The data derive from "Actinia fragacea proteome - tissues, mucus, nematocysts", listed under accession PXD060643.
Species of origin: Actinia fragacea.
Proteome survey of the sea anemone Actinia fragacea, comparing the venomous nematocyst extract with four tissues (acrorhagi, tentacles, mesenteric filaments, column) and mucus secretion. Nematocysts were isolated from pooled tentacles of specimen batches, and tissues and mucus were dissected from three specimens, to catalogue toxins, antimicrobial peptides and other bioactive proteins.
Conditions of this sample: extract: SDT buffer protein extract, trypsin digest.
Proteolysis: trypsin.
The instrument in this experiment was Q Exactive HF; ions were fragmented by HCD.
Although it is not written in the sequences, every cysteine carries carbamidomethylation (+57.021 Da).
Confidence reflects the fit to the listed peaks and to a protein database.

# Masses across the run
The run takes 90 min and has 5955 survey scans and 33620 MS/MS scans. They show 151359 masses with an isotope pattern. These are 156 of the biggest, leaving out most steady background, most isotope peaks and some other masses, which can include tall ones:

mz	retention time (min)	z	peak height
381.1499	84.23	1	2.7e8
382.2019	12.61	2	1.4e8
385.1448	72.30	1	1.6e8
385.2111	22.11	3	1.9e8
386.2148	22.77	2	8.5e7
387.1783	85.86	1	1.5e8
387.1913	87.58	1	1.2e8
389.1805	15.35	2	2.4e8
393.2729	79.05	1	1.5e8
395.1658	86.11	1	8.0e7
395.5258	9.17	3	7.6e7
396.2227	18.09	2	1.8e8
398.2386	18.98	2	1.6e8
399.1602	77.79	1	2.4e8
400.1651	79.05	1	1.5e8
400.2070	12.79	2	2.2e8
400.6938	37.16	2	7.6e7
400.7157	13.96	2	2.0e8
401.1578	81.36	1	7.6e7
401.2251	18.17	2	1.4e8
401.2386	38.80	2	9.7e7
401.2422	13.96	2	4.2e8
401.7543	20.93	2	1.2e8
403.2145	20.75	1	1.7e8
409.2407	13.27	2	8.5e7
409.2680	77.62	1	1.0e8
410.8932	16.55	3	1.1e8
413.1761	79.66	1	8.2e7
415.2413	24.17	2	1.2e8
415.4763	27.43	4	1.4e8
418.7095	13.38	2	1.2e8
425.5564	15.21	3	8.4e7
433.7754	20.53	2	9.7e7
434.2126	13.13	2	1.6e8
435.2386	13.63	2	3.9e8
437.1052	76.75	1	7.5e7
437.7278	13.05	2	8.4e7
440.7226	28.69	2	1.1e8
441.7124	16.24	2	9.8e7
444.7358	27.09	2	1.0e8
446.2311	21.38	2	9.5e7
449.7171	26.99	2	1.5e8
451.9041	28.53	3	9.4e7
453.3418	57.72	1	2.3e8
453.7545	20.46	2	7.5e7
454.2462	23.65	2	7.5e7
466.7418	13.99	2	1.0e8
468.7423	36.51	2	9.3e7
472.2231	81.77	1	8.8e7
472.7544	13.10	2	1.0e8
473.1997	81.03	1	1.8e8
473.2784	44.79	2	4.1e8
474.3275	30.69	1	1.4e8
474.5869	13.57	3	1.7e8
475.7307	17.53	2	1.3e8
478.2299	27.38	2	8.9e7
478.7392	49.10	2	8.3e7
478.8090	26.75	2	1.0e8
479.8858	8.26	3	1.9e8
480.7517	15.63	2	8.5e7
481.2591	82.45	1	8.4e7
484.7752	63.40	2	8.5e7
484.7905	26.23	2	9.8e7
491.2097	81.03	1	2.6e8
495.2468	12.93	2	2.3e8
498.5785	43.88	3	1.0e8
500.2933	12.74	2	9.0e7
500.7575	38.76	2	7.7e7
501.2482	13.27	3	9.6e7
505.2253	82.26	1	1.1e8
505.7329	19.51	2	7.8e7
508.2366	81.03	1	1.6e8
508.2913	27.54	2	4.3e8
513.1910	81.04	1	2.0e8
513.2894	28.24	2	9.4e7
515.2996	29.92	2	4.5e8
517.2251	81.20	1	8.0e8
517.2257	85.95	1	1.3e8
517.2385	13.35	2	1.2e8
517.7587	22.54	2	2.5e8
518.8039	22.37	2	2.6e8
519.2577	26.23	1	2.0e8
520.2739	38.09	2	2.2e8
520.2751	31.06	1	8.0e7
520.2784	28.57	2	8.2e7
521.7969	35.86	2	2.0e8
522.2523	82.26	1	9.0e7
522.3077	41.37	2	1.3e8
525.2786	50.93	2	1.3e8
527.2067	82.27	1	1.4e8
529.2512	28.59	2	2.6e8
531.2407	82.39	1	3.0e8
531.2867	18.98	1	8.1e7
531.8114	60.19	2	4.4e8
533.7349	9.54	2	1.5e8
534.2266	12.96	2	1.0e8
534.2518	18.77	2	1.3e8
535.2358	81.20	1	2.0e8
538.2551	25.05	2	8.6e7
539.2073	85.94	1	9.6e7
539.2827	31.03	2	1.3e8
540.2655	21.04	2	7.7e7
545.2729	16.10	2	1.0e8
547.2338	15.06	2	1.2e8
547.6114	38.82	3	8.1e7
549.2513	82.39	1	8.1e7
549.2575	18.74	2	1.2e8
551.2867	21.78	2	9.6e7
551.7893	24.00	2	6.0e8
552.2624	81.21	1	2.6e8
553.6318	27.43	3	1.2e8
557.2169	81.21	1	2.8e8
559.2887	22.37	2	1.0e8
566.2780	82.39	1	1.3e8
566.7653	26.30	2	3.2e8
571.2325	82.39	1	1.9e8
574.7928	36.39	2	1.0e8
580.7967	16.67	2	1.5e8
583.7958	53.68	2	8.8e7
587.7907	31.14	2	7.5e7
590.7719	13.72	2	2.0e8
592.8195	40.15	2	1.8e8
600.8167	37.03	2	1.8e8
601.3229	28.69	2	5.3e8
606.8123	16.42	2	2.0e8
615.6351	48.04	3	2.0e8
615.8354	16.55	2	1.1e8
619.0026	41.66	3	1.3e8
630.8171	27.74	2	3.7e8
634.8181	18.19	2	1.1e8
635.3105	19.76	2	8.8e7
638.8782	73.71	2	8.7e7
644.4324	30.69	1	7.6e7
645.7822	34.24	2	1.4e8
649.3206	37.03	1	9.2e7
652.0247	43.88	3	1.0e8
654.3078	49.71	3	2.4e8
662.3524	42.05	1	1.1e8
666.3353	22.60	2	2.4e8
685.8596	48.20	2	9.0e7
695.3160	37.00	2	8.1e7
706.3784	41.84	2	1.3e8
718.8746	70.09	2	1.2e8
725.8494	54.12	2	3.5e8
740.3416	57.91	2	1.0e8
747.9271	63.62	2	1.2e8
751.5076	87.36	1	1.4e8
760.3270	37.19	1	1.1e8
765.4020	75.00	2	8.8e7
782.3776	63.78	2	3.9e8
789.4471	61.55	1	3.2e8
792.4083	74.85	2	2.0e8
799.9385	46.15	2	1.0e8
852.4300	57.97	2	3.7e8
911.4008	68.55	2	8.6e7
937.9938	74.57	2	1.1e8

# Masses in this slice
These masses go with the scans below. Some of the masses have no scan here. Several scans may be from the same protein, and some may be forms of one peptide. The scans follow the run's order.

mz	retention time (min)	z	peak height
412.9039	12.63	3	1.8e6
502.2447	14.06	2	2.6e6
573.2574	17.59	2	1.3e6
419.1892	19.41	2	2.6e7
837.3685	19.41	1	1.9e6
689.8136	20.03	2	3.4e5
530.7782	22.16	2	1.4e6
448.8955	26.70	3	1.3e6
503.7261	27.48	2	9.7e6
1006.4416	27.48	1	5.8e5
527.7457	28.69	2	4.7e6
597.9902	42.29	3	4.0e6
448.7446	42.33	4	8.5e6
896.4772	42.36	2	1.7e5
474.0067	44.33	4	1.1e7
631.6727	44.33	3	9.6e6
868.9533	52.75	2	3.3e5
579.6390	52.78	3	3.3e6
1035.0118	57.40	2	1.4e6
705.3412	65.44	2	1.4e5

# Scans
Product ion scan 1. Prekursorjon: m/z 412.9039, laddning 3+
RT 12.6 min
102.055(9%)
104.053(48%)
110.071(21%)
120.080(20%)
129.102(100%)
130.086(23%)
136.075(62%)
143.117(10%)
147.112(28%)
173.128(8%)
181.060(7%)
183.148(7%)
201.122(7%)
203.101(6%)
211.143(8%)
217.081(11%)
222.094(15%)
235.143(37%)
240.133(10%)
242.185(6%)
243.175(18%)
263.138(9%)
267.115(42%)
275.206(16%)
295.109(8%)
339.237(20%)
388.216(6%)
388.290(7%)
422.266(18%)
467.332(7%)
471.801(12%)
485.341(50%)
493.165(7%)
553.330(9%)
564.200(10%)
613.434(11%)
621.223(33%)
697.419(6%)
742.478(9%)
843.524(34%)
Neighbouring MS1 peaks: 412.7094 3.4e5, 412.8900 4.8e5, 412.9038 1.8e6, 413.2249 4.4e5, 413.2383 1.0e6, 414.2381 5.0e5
Candidate: MYVTEKPLKK (0.99)
Source protein: Gelsolin-like protein 1 (LOC116300251, A0A6P8IEX9, Actinia tenebrosa)
Peak identities: y1 (147.112), y2 (275.206), y3 (388.290), y4 (485.341), y4^2 (243.175), y5 (613.434), y6 (742.478), y7 (843.524), y7^2 (422.266), y8^2 (471.801), y9^2 (553.330), b2 (295.109), y1-H2O (129.102), y1-NH3 (130.086), y4-H2O (467.332), a2 (267.115), int. VT-CO (173.128), int. PL-CO (183.148), int. VT (201.122), int. PL (211.143), int. YV-CO (235.143), int. LK (242.185), int. YV (263.138), int. KPL (339.237), imm. E (102.055), imm. M (104.053), imm. Y (136.075)

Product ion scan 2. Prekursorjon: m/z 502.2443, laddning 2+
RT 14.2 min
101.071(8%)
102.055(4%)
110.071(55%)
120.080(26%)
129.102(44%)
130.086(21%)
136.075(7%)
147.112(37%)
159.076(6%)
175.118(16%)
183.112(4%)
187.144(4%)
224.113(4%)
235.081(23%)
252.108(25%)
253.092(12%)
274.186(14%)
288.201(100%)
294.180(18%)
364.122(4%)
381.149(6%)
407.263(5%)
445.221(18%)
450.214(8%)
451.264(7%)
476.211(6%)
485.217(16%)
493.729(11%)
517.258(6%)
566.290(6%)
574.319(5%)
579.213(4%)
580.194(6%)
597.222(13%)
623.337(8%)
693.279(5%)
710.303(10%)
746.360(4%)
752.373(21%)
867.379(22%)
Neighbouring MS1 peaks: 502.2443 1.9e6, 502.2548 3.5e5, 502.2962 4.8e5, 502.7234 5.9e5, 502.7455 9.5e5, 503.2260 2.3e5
Candidate: NHESELFK (0.99)
Source protein: Gelsolin-like protein 1 (LOC116300251, A0A6P8IEX9, Actinia tenebrosa)
Peak identities: y1 (147.112), y2 (294.180), y3 (407.263), y5 (623.337), y6 (752.373), y7^2 (445.221), b2 (252.108), b3 (381.149), b5 (597.222), b6 (710.303), y1-H2O (129.102), y1-NH3 (130.086), b2-NH3 (235.081), b3-NH3 (364.122), b5-H2O (579.213), b5-NH3 (580.194), b6-NH3 (693.279), a2 (224.113), prec-NH3^2 (493.729), imm. E (102.055), imm. H (110.071), imm. F (120.080)

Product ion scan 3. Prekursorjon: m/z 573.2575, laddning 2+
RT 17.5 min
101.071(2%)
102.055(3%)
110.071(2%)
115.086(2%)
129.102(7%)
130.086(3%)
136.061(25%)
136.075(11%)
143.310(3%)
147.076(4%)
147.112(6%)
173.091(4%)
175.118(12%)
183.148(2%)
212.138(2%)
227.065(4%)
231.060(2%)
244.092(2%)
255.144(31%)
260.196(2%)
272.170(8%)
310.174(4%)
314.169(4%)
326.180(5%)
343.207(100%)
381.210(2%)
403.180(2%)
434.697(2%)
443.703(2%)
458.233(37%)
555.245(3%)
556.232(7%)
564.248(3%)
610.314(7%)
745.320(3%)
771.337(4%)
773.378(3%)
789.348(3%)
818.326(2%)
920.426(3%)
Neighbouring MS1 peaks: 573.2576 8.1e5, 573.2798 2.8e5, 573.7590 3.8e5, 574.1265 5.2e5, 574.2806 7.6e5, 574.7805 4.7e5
Candidate: QDEYGTAAYK (0.90)
Source protein: Gelsolin-like protein 1 (LOC116300251, A0A6P8IEX9, Actinia tenebrosa)
Peak identities: y1 (147.112), y2 (310.174), y3 (381.210), y6 (610.314), y7 (773.378), b2 (244.092), y1-H2O (129.102), y1-NH3 (130.086), b2-NH3 (227.065), b8-H2O (818.326), a1 (101.071), prec-H2O^2 (564.248), imm. E (102.055), imm. Y (136.075)

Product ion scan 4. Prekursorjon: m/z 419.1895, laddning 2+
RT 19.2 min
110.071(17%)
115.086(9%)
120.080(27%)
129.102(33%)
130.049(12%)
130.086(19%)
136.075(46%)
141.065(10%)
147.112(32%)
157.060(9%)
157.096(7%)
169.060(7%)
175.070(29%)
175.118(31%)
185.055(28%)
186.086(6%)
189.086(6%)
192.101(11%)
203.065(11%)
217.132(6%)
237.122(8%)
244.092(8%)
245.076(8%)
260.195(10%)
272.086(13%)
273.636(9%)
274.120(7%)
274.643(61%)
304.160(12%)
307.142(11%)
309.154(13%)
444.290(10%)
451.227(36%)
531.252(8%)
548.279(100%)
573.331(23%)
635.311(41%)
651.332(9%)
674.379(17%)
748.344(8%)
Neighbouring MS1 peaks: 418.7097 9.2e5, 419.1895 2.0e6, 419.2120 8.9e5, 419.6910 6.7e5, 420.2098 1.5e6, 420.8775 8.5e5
Candidate: DSSPFER (0.98)
Source protein: Gelsolin-like protein 1 (LOC116300251, A0A6P8IEX9, Actinia tenebrosa)
Peak identities: y1 (175.118), y2 (304.160), y3 (451.227), y4 (548.279), y4^2 (274.643), y5 (635.311), b2 (203.065), y4-NH3 (531.252), y5-H2O^2 (309.154), b2-H2O (185.055), b3-H2O (272.086), a2 (175.070), imm. F (120.080)

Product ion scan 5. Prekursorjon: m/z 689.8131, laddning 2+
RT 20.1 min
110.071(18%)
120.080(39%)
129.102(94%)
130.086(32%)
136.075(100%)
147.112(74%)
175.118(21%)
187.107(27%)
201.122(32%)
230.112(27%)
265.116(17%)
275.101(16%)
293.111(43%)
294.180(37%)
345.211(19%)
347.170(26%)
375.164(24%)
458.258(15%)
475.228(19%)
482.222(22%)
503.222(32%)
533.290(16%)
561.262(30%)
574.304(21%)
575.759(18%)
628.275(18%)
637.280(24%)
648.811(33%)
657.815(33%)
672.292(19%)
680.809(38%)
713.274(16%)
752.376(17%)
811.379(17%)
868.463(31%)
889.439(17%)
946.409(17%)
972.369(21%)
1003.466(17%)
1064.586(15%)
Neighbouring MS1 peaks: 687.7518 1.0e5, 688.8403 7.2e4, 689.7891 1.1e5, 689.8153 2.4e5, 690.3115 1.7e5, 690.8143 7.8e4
Compared with scan 2, this peptide measures about 375.14 Da heavier. Shared peaks include that scan's y1, y2 and y6. Shifted by that mass: that scan's b5 to 972.369 (b8 here).
Candidate: EVM[Oxidation]NHESELFK (0.90)
Source protein: Gelsolin-like protein 1 (LOC116300251, A0A6P8IEX9, Actinia tenebrosa)
Peak identities: y1 (147.112), y2 (294.180), y6 (752.376), y7 (889.439), y8 (1003.466), y9^2 (575.759), b8 (972.369), y1-H2O (129.102), y1-NH3 (130.086), a2 (201.122), prec-CH4SO^2 (657.815), prec-H2O^2 (680.809), imm. H (110.071), imm. F (120.080)

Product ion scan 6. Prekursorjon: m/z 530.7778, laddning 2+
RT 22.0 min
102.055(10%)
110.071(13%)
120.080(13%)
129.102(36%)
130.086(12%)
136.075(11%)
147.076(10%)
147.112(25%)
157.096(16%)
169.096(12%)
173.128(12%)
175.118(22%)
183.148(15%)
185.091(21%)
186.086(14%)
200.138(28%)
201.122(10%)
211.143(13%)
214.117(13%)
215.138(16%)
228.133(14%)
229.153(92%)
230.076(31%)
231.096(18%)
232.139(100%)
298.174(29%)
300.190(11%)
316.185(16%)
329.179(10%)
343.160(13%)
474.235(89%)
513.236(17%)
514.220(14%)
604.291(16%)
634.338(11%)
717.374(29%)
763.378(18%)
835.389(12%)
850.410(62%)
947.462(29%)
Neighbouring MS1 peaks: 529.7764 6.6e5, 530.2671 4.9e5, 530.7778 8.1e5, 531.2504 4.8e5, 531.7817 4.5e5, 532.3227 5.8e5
Candidate: IPSEDITSAK (0.99)
Source protein: NPC intracellular cholesterol transporter 2-like (LOC116305190, A0A6P8IYL3, Actinia tenebrosa)
Peak identities: y1 (147.112), y6 (634.338), y7 (763.378), y8 (850.410), y9 (947.462), y9^2 (474.235), b2 (211.143), b3 (298.174), y1-H2O (129.102), y1-NH3 (130.086), y2-H2O (200.138), y2-NH3 (201.122), a2 (183.148), imm. E (102.055)

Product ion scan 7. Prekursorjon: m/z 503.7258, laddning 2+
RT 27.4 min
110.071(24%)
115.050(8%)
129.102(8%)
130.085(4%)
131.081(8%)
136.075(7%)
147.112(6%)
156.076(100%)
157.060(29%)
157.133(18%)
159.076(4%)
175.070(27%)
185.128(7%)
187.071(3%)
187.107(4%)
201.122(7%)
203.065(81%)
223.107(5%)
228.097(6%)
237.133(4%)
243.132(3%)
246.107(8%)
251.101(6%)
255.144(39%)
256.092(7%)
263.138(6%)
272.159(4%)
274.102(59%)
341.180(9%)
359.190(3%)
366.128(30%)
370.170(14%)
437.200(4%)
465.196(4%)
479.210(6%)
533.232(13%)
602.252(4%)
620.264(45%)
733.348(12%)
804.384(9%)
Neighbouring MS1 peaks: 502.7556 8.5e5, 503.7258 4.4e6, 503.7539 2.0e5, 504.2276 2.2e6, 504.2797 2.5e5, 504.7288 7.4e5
Candidate: SDALSYDVH (0.99)
Source protein: Gelsolin-like protein 1 (LOC116300251, A0A6P8IEX9, Actinia tenebrosa)
Peak identities: y1 (156.076), y2 (255.144), y3 (370.170), y4 (533.232), y5 (620.264), y6 (733.348), y7 (804.384), b2 (203.065), b3 (274.102), y2-H2O (237.133), y5-H2O (602.252), b3-H2O (256.092), a2 (175.070), a3 (246.107), int. AL-CO (157.133), int. DA-CO (159.076), int. AL (185.128), int. DA (187.071), int. LS (201.122), int. SY-CO (223.107), int. SY (251.101), int. ALS (272.159), int. SYD (366.128), int. SYDV (465.196), int. LSYD (479.210), imm. H (110.071), imm. Y (136.075)

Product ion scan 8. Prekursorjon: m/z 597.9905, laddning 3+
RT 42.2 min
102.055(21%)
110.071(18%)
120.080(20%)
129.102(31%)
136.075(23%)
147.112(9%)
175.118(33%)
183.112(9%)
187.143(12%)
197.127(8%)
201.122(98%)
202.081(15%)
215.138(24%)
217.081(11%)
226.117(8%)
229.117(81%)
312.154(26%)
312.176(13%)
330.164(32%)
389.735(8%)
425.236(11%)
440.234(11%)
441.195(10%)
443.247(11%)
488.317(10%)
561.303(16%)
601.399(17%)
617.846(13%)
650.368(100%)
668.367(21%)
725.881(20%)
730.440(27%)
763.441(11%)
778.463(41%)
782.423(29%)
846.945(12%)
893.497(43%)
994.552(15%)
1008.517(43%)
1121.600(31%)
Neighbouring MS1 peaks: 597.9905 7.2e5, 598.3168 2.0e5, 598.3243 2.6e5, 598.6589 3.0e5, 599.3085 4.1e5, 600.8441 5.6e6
Candidate: VELDTLLDDKPIQHR (0.99)
Source protein: Gelsolin-like protein 1 (LOC116300251, A0A6P8IEX9, Actinia tenebrosa)
Peak identities: y1 (175.118), y2 (312.176), y3 (440.234), y5 (650.368), y6 (778.463), y6^2 (389.735), y7 (893.497), y8 (1008.517), y9 (1121.600), y9^2 (561.303), y10^2 (617.846), y11^2 (668.367), y12^2 (725.881), y13^2 (782.423), y14^2 (846.945), b2 (229.117), a2 (201.122), int. TL-CO (187.143), int. TL-H2O (197.127), int. TL (215.138), int. DT (217.081), int. LDT-H2O (312.154), int. LDT (330.164), int. LDTL (443.247), imm. E (102.055), imm. H (110.071)

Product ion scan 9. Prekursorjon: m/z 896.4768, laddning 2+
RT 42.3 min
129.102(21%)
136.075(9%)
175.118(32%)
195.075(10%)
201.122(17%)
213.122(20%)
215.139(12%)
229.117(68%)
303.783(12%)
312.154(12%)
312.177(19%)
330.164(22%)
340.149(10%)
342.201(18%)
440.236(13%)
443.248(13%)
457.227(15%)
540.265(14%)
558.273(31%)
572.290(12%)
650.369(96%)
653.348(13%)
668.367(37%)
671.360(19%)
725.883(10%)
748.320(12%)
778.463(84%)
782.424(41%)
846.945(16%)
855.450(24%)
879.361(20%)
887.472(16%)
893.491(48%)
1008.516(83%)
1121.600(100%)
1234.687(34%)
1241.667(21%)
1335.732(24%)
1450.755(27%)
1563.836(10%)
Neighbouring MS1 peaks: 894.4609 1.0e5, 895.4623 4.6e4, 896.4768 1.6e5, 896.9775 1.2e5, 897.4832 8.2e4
The same neutral mass as scan 8, at another charge and at about the same time. Recurring here: that scan's y6, y7, y8, y9, y11^2, y12^2, y13^2 and y14^2.
Candidate: VELDTLLDDKPIQHR (0.99)
Source protein: Gelsolin-like protein 1 (LOC116300251, A0A6P8IEX9, Actinia tenebrosa)
Peak identities: y1 (175.118), y2 (312.177), y3 (440.236), y5 (650.369), y6 (778.463), y7 (893.491), y8 (1008.516), y9 (1121.600), y10 (1234.687), y11 (1335.732), y11^2 (668.367), y12 (1450.755), y12^2 (725.883), y13 (1563.836), y13^2 (782.424), y14^2 (846.945), b2 (229.117), b3 (342.201), b4 (457.227), b5 (558.273), b6 (671.360), b5-H2O (540.265), b6-H2O (653.348), a2 (201.122), prec-H2O^2 (887.472), int. TL (215.139), int. LDT-H2O (312.154), int. LDT (330.164), int. LDTL (443.248)

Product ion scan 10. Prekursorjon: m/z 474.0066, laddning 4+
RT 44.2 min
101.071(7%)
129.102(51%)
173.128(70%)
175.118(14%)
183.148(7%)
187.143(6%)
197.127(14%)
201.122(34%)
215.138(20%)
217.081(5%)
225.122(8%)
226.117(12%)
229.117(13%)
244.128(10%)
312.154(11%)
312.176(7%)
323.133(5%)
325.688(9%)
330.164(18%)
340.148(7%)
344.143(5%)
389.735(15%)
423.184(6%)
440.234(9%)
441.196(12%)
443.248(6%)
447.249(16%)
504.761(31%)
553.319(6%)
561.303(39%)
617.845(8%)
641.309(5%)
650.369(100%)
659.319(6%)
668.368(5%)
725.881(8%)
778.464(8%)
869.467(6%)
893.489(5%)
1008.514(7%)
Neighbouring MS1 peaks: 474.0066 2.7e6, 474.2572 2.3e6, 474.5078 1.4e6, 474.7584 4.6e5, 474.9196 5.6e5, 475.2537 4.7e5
Relative to scan 8, this peptide measures about 101.05 Da heavier. Recurring here: that scan's y6, y6^2, y7, y8, y9^2, y10^2, y11^2 and y12^2. Moved by the same mass: that scan's b2 to 330.164 (b3 here).
Candidate: TVELDTLLDDKPIQHR (0.99)
Source protein: Gelsolin-like protein 1 (LOC116300251, A0A6P8IEX9, Actinia tenebrosa)
Peak identities: y1 (175.118), y2 (312.176), y3 (440.234), y4 (553.319), y5 (650.369), y5^2 (325.688), y6 (778.464), y6^2 (389.735), y7 (893.489), y7^2 (447.249), y8 (1008.514), y8^2 (504.761), y9^2 (561.303), y10^2 (617.845), y11^2 (668.368), y12^2 (725.881), b2 (201.122), b3 (330.164), b4 (443.248), b6 (659.319), b3-H2O (312.154), b6-H2O (641.309), a2 (173.128), int. TL-CO (187.143), int. TL-H2O (197.127), int. TL (215.138), int. DT (217.081), int. VE (229.117), int. DK (244.128), int. LDD (344.143), imm. Q (101.071)

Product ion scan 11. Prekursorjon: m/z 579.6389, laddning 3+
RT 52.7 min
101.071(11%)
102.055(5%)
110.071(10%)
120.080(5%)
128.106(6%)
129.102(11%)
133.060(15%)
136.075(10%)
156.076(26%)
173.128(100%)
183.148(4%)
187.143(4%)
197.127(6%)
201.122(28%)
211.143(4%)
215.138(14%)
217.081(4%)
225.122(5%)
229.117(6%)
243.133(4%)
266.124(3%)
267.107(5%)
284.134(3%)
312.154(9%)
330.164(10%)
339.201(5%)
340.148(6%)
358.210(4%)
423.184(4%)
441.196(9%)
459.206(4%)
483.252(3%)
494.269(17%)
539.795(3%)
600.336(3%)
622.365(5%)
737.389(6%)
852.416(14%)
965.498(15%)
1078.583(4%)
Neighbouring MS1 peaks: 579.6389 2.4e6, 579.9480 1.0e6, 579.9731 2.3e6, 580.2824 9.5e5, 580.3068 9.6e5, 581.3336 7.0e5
Compared with scan 10, this peptide measures about 156.10 Da lighter. Shared peaks include scan 10's b2 and b3. Moved by the same mass: scan 10's y2 to 156.076 (y1 here), y3 to 284.134 (y2 here), y5 to 494.269 (y4 here), y6 to 622.365 (y5 here), y7 to 737.389 (y6 here).
Candidate: TVELDTLLDDKPIQH (0.99)
Source protein: Gelsolin-like protein 1 (LOC116300251, A0A6P8IEX9, Actinia tenebrosa)
Peak identities: y1 (156.076), y2 (284.134), y4 (494.269), y5 (622.365), y6 (737.389), y7 (852.416), y8 (965.498), y8^2 (483.252), y9 (1078.583), y9^2 (539.795), b2 (201.122), b3 (330.164), y2-H2O (266.124), y2-NH3 (267.107), b3-H2O (312.154), a2 (173.128), int. PI-CO (183.148), int. TL-CO (187.143), int. TL-H2O (197.127), int. PI (211.143), int. TL (215.138), int. DT (217.081), int. EL-H2O (225.122), int. VE (229.117), int. EL (243.133), int. PIQ (339.201), int. ELDT (459.206), imm. Q (101.071), imm. E (102.055), imm. H (110.071)

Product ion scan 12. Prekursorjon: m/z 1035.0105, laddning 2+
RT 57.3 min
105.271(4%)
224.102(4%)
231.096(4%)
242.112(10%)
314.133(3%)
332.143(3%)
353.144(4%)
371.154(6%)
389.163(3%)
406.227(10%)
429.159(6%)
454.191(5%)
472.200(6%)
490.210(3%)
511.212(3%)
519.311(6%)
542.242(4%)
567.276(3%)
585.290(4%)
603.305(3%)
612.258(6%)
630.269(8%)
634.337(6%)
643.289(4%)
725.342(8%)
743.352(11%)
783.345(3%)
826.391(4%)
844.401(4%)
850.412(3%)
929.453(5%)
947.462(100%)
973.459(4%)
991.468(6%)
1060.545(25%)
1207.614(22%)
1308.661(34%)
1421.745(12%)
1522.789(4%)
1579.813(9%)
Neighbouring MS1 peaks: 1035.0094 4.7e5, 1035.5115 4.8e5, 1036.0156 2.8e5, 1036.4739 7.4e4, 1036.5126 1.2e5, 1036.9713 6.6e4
Compared with scan 6, the neutral mass is about 1008.47 Da heavier. Recurring here: scan 6's y6, y8 and y9.
Candidate: GTTETGTLTFIPSEDITSAK (0.99)
Source protein: NPC intracellular cholesterol transporter 2-like (LOC116305190, A0A6P8IYL3, Actinia tenebrosa)
Peak identities: y4 (406.227), y5 (519.311), y6 (634.337), y8 (850.412), y9 (947.462), y10 (1060.545), y11 (1207.614), y12 (1308.661), y13 (1421.745), y14 (1522.789), y15 (1579.813), b4 (389.163), b5 (490.210), y9-H2O (929.453), b3-H2O (242.112), b4-H2O (371.154), b5-H2O (472.200), b7-H2O (630.269), b8-H2O (743.352), b9-H2O (844.401), b10-H2O (991.468), int. TE (231.096), int. PSE (314.133), int. TTE (332.143), int. PSED (429.159), int. PSEDI (542.242), int. PSEDIT (643.289)

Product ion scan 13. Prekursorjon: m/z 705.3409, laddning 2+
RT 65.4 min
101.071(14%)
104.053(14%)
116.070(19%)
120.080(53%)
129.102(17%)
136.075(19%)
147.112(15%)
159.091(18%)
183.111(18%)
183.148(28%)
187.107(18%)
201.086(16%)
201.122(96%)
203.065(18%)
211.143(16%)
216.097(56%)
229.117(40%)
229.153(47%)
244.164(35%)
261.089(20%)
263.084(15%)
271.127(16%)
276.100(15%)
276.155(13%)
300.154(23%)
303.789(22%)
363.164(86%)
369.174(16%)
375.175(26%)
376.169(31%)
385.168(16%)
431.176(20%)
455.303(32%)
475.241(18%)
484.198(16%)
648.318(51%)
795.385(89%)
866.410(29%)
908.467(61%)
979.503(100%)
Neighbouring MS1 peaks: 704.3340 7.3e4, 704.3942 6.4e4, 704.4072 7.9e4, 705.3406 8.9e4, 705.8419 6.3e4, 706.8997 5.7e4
Candidate: DSN[Deamidated]LALFGSDLEK (0.50) / DSN[Deamidated]LALFGSDIEK (0.50)
Source protein: Gelsolin-like protein 1 (LOC116300251, A0A6P8IEX9, Actinia tenebrosa)
Peak identities for the leading candidate: y1 (147.112), y2 (276.155), y6 (648.318), y7 (795.385), y8 (908.467), y9 (979.503), b2 (203.065), b4 (431.176), y1-H2O (129.102), b5-H2O (484.198), int. N[Deamidated]LA (300.154), imm. F (120.080)

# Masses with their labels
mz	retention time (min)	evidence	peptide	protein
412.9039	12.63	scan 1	MYVTEKPLKK	Gelsolin-like protein 1 (A0A6P8IEX9)
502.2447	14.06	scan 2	NHESELFK	Gelsolin-like protein 1 (A0A6P8IEX9)
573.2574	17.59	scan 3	QDEYGTAAYK	Gelsolin-like protein 1 (A0A6P8IEX9)
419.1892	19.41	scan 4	DSSPFER	Gelsolin-like protein 1 (A0A6P8IEX9)
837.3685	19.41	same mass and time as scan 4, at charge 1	DSSPFER	Gelsolin-like protein 1 (A0A6P8IEX9)
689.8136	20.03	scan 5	EVM[Oxidation]NHESELFK	Gelsolin-like protein 1 (A0A6P8IEX9)
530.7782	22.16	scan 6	IPSEDITSAK	NPC intracellular cholesterol transporter 2-like (A0A6P8IYL3)
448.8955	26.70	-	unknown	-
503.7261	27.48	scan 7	SDALSYDVH	Gelsolin-like protein 1 (A0A6P8IEX9)
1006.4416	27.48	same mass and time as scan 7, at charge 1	SDALSYDVH	Gelsolin-like protein 1 (A0A6P8IEX9)
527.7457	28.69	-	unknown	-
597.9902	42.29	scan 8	VELDTLLDDKPIQHR	Gelsolin-like protein 1 (A0A6P8IEX9)
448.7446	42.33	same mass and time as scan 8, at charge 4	VELDTLLDDKPIQHR	Gelsolin-like protein 1 (A0A6P8IEX9)
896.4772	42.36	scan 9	VELDTLLDDKPIQHR	Gelsolin-like protein 1 (A0A6P8IEX9)
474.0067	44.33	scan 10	TVELDTLLDDKPIQHR	Gelsolin-like protein 1 (A0A6P8IEX9)
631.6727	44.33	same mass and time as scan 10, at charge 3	TVELDTLLDDKPIQHR	Gelsolin-like protein 1 (A0A6P8IEX9)
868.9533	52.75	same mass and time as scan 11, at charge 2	TVELDTLLDDKPIQH	Gelsolin-like protein 1 (A0A6P8IEX9)
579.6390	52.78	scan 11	TVELDTLLDDKPIQH	Gelsolin-like protein 1 (A0A6P8IEX9)
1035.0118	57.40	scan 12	GTTETGTLTFIPSEDITSAK	NPC intracellular cholesterol transporter 2-like (A0A6P8IYL3)
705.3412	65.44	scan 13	DSN[Deamidated]LALFGSDLEK (I or L uncertain)	Gelsolin-like protein 1 (A0A6P8IEX9)

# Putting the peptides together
- Scans 1, 2, 3, 4, 5, 7, 8, 9, 10, 11 and 13: 10 peptides of Gelsolin-like protein 1 (LOC116300251, A0A6P8IEX9, Actinia tenebrosa). These scans cover residues 14-26, 87-95, 104-140, 179-188 and 212-218 of its 369 residues.
- Scans 6 and 12: 2 peptides of NPC intracellular cholesterol transporter 2-like (LOC116305190, A0A6P8IYL3, Actinia tenebrosa). These scans cover residues 56-75 of its 152 residues.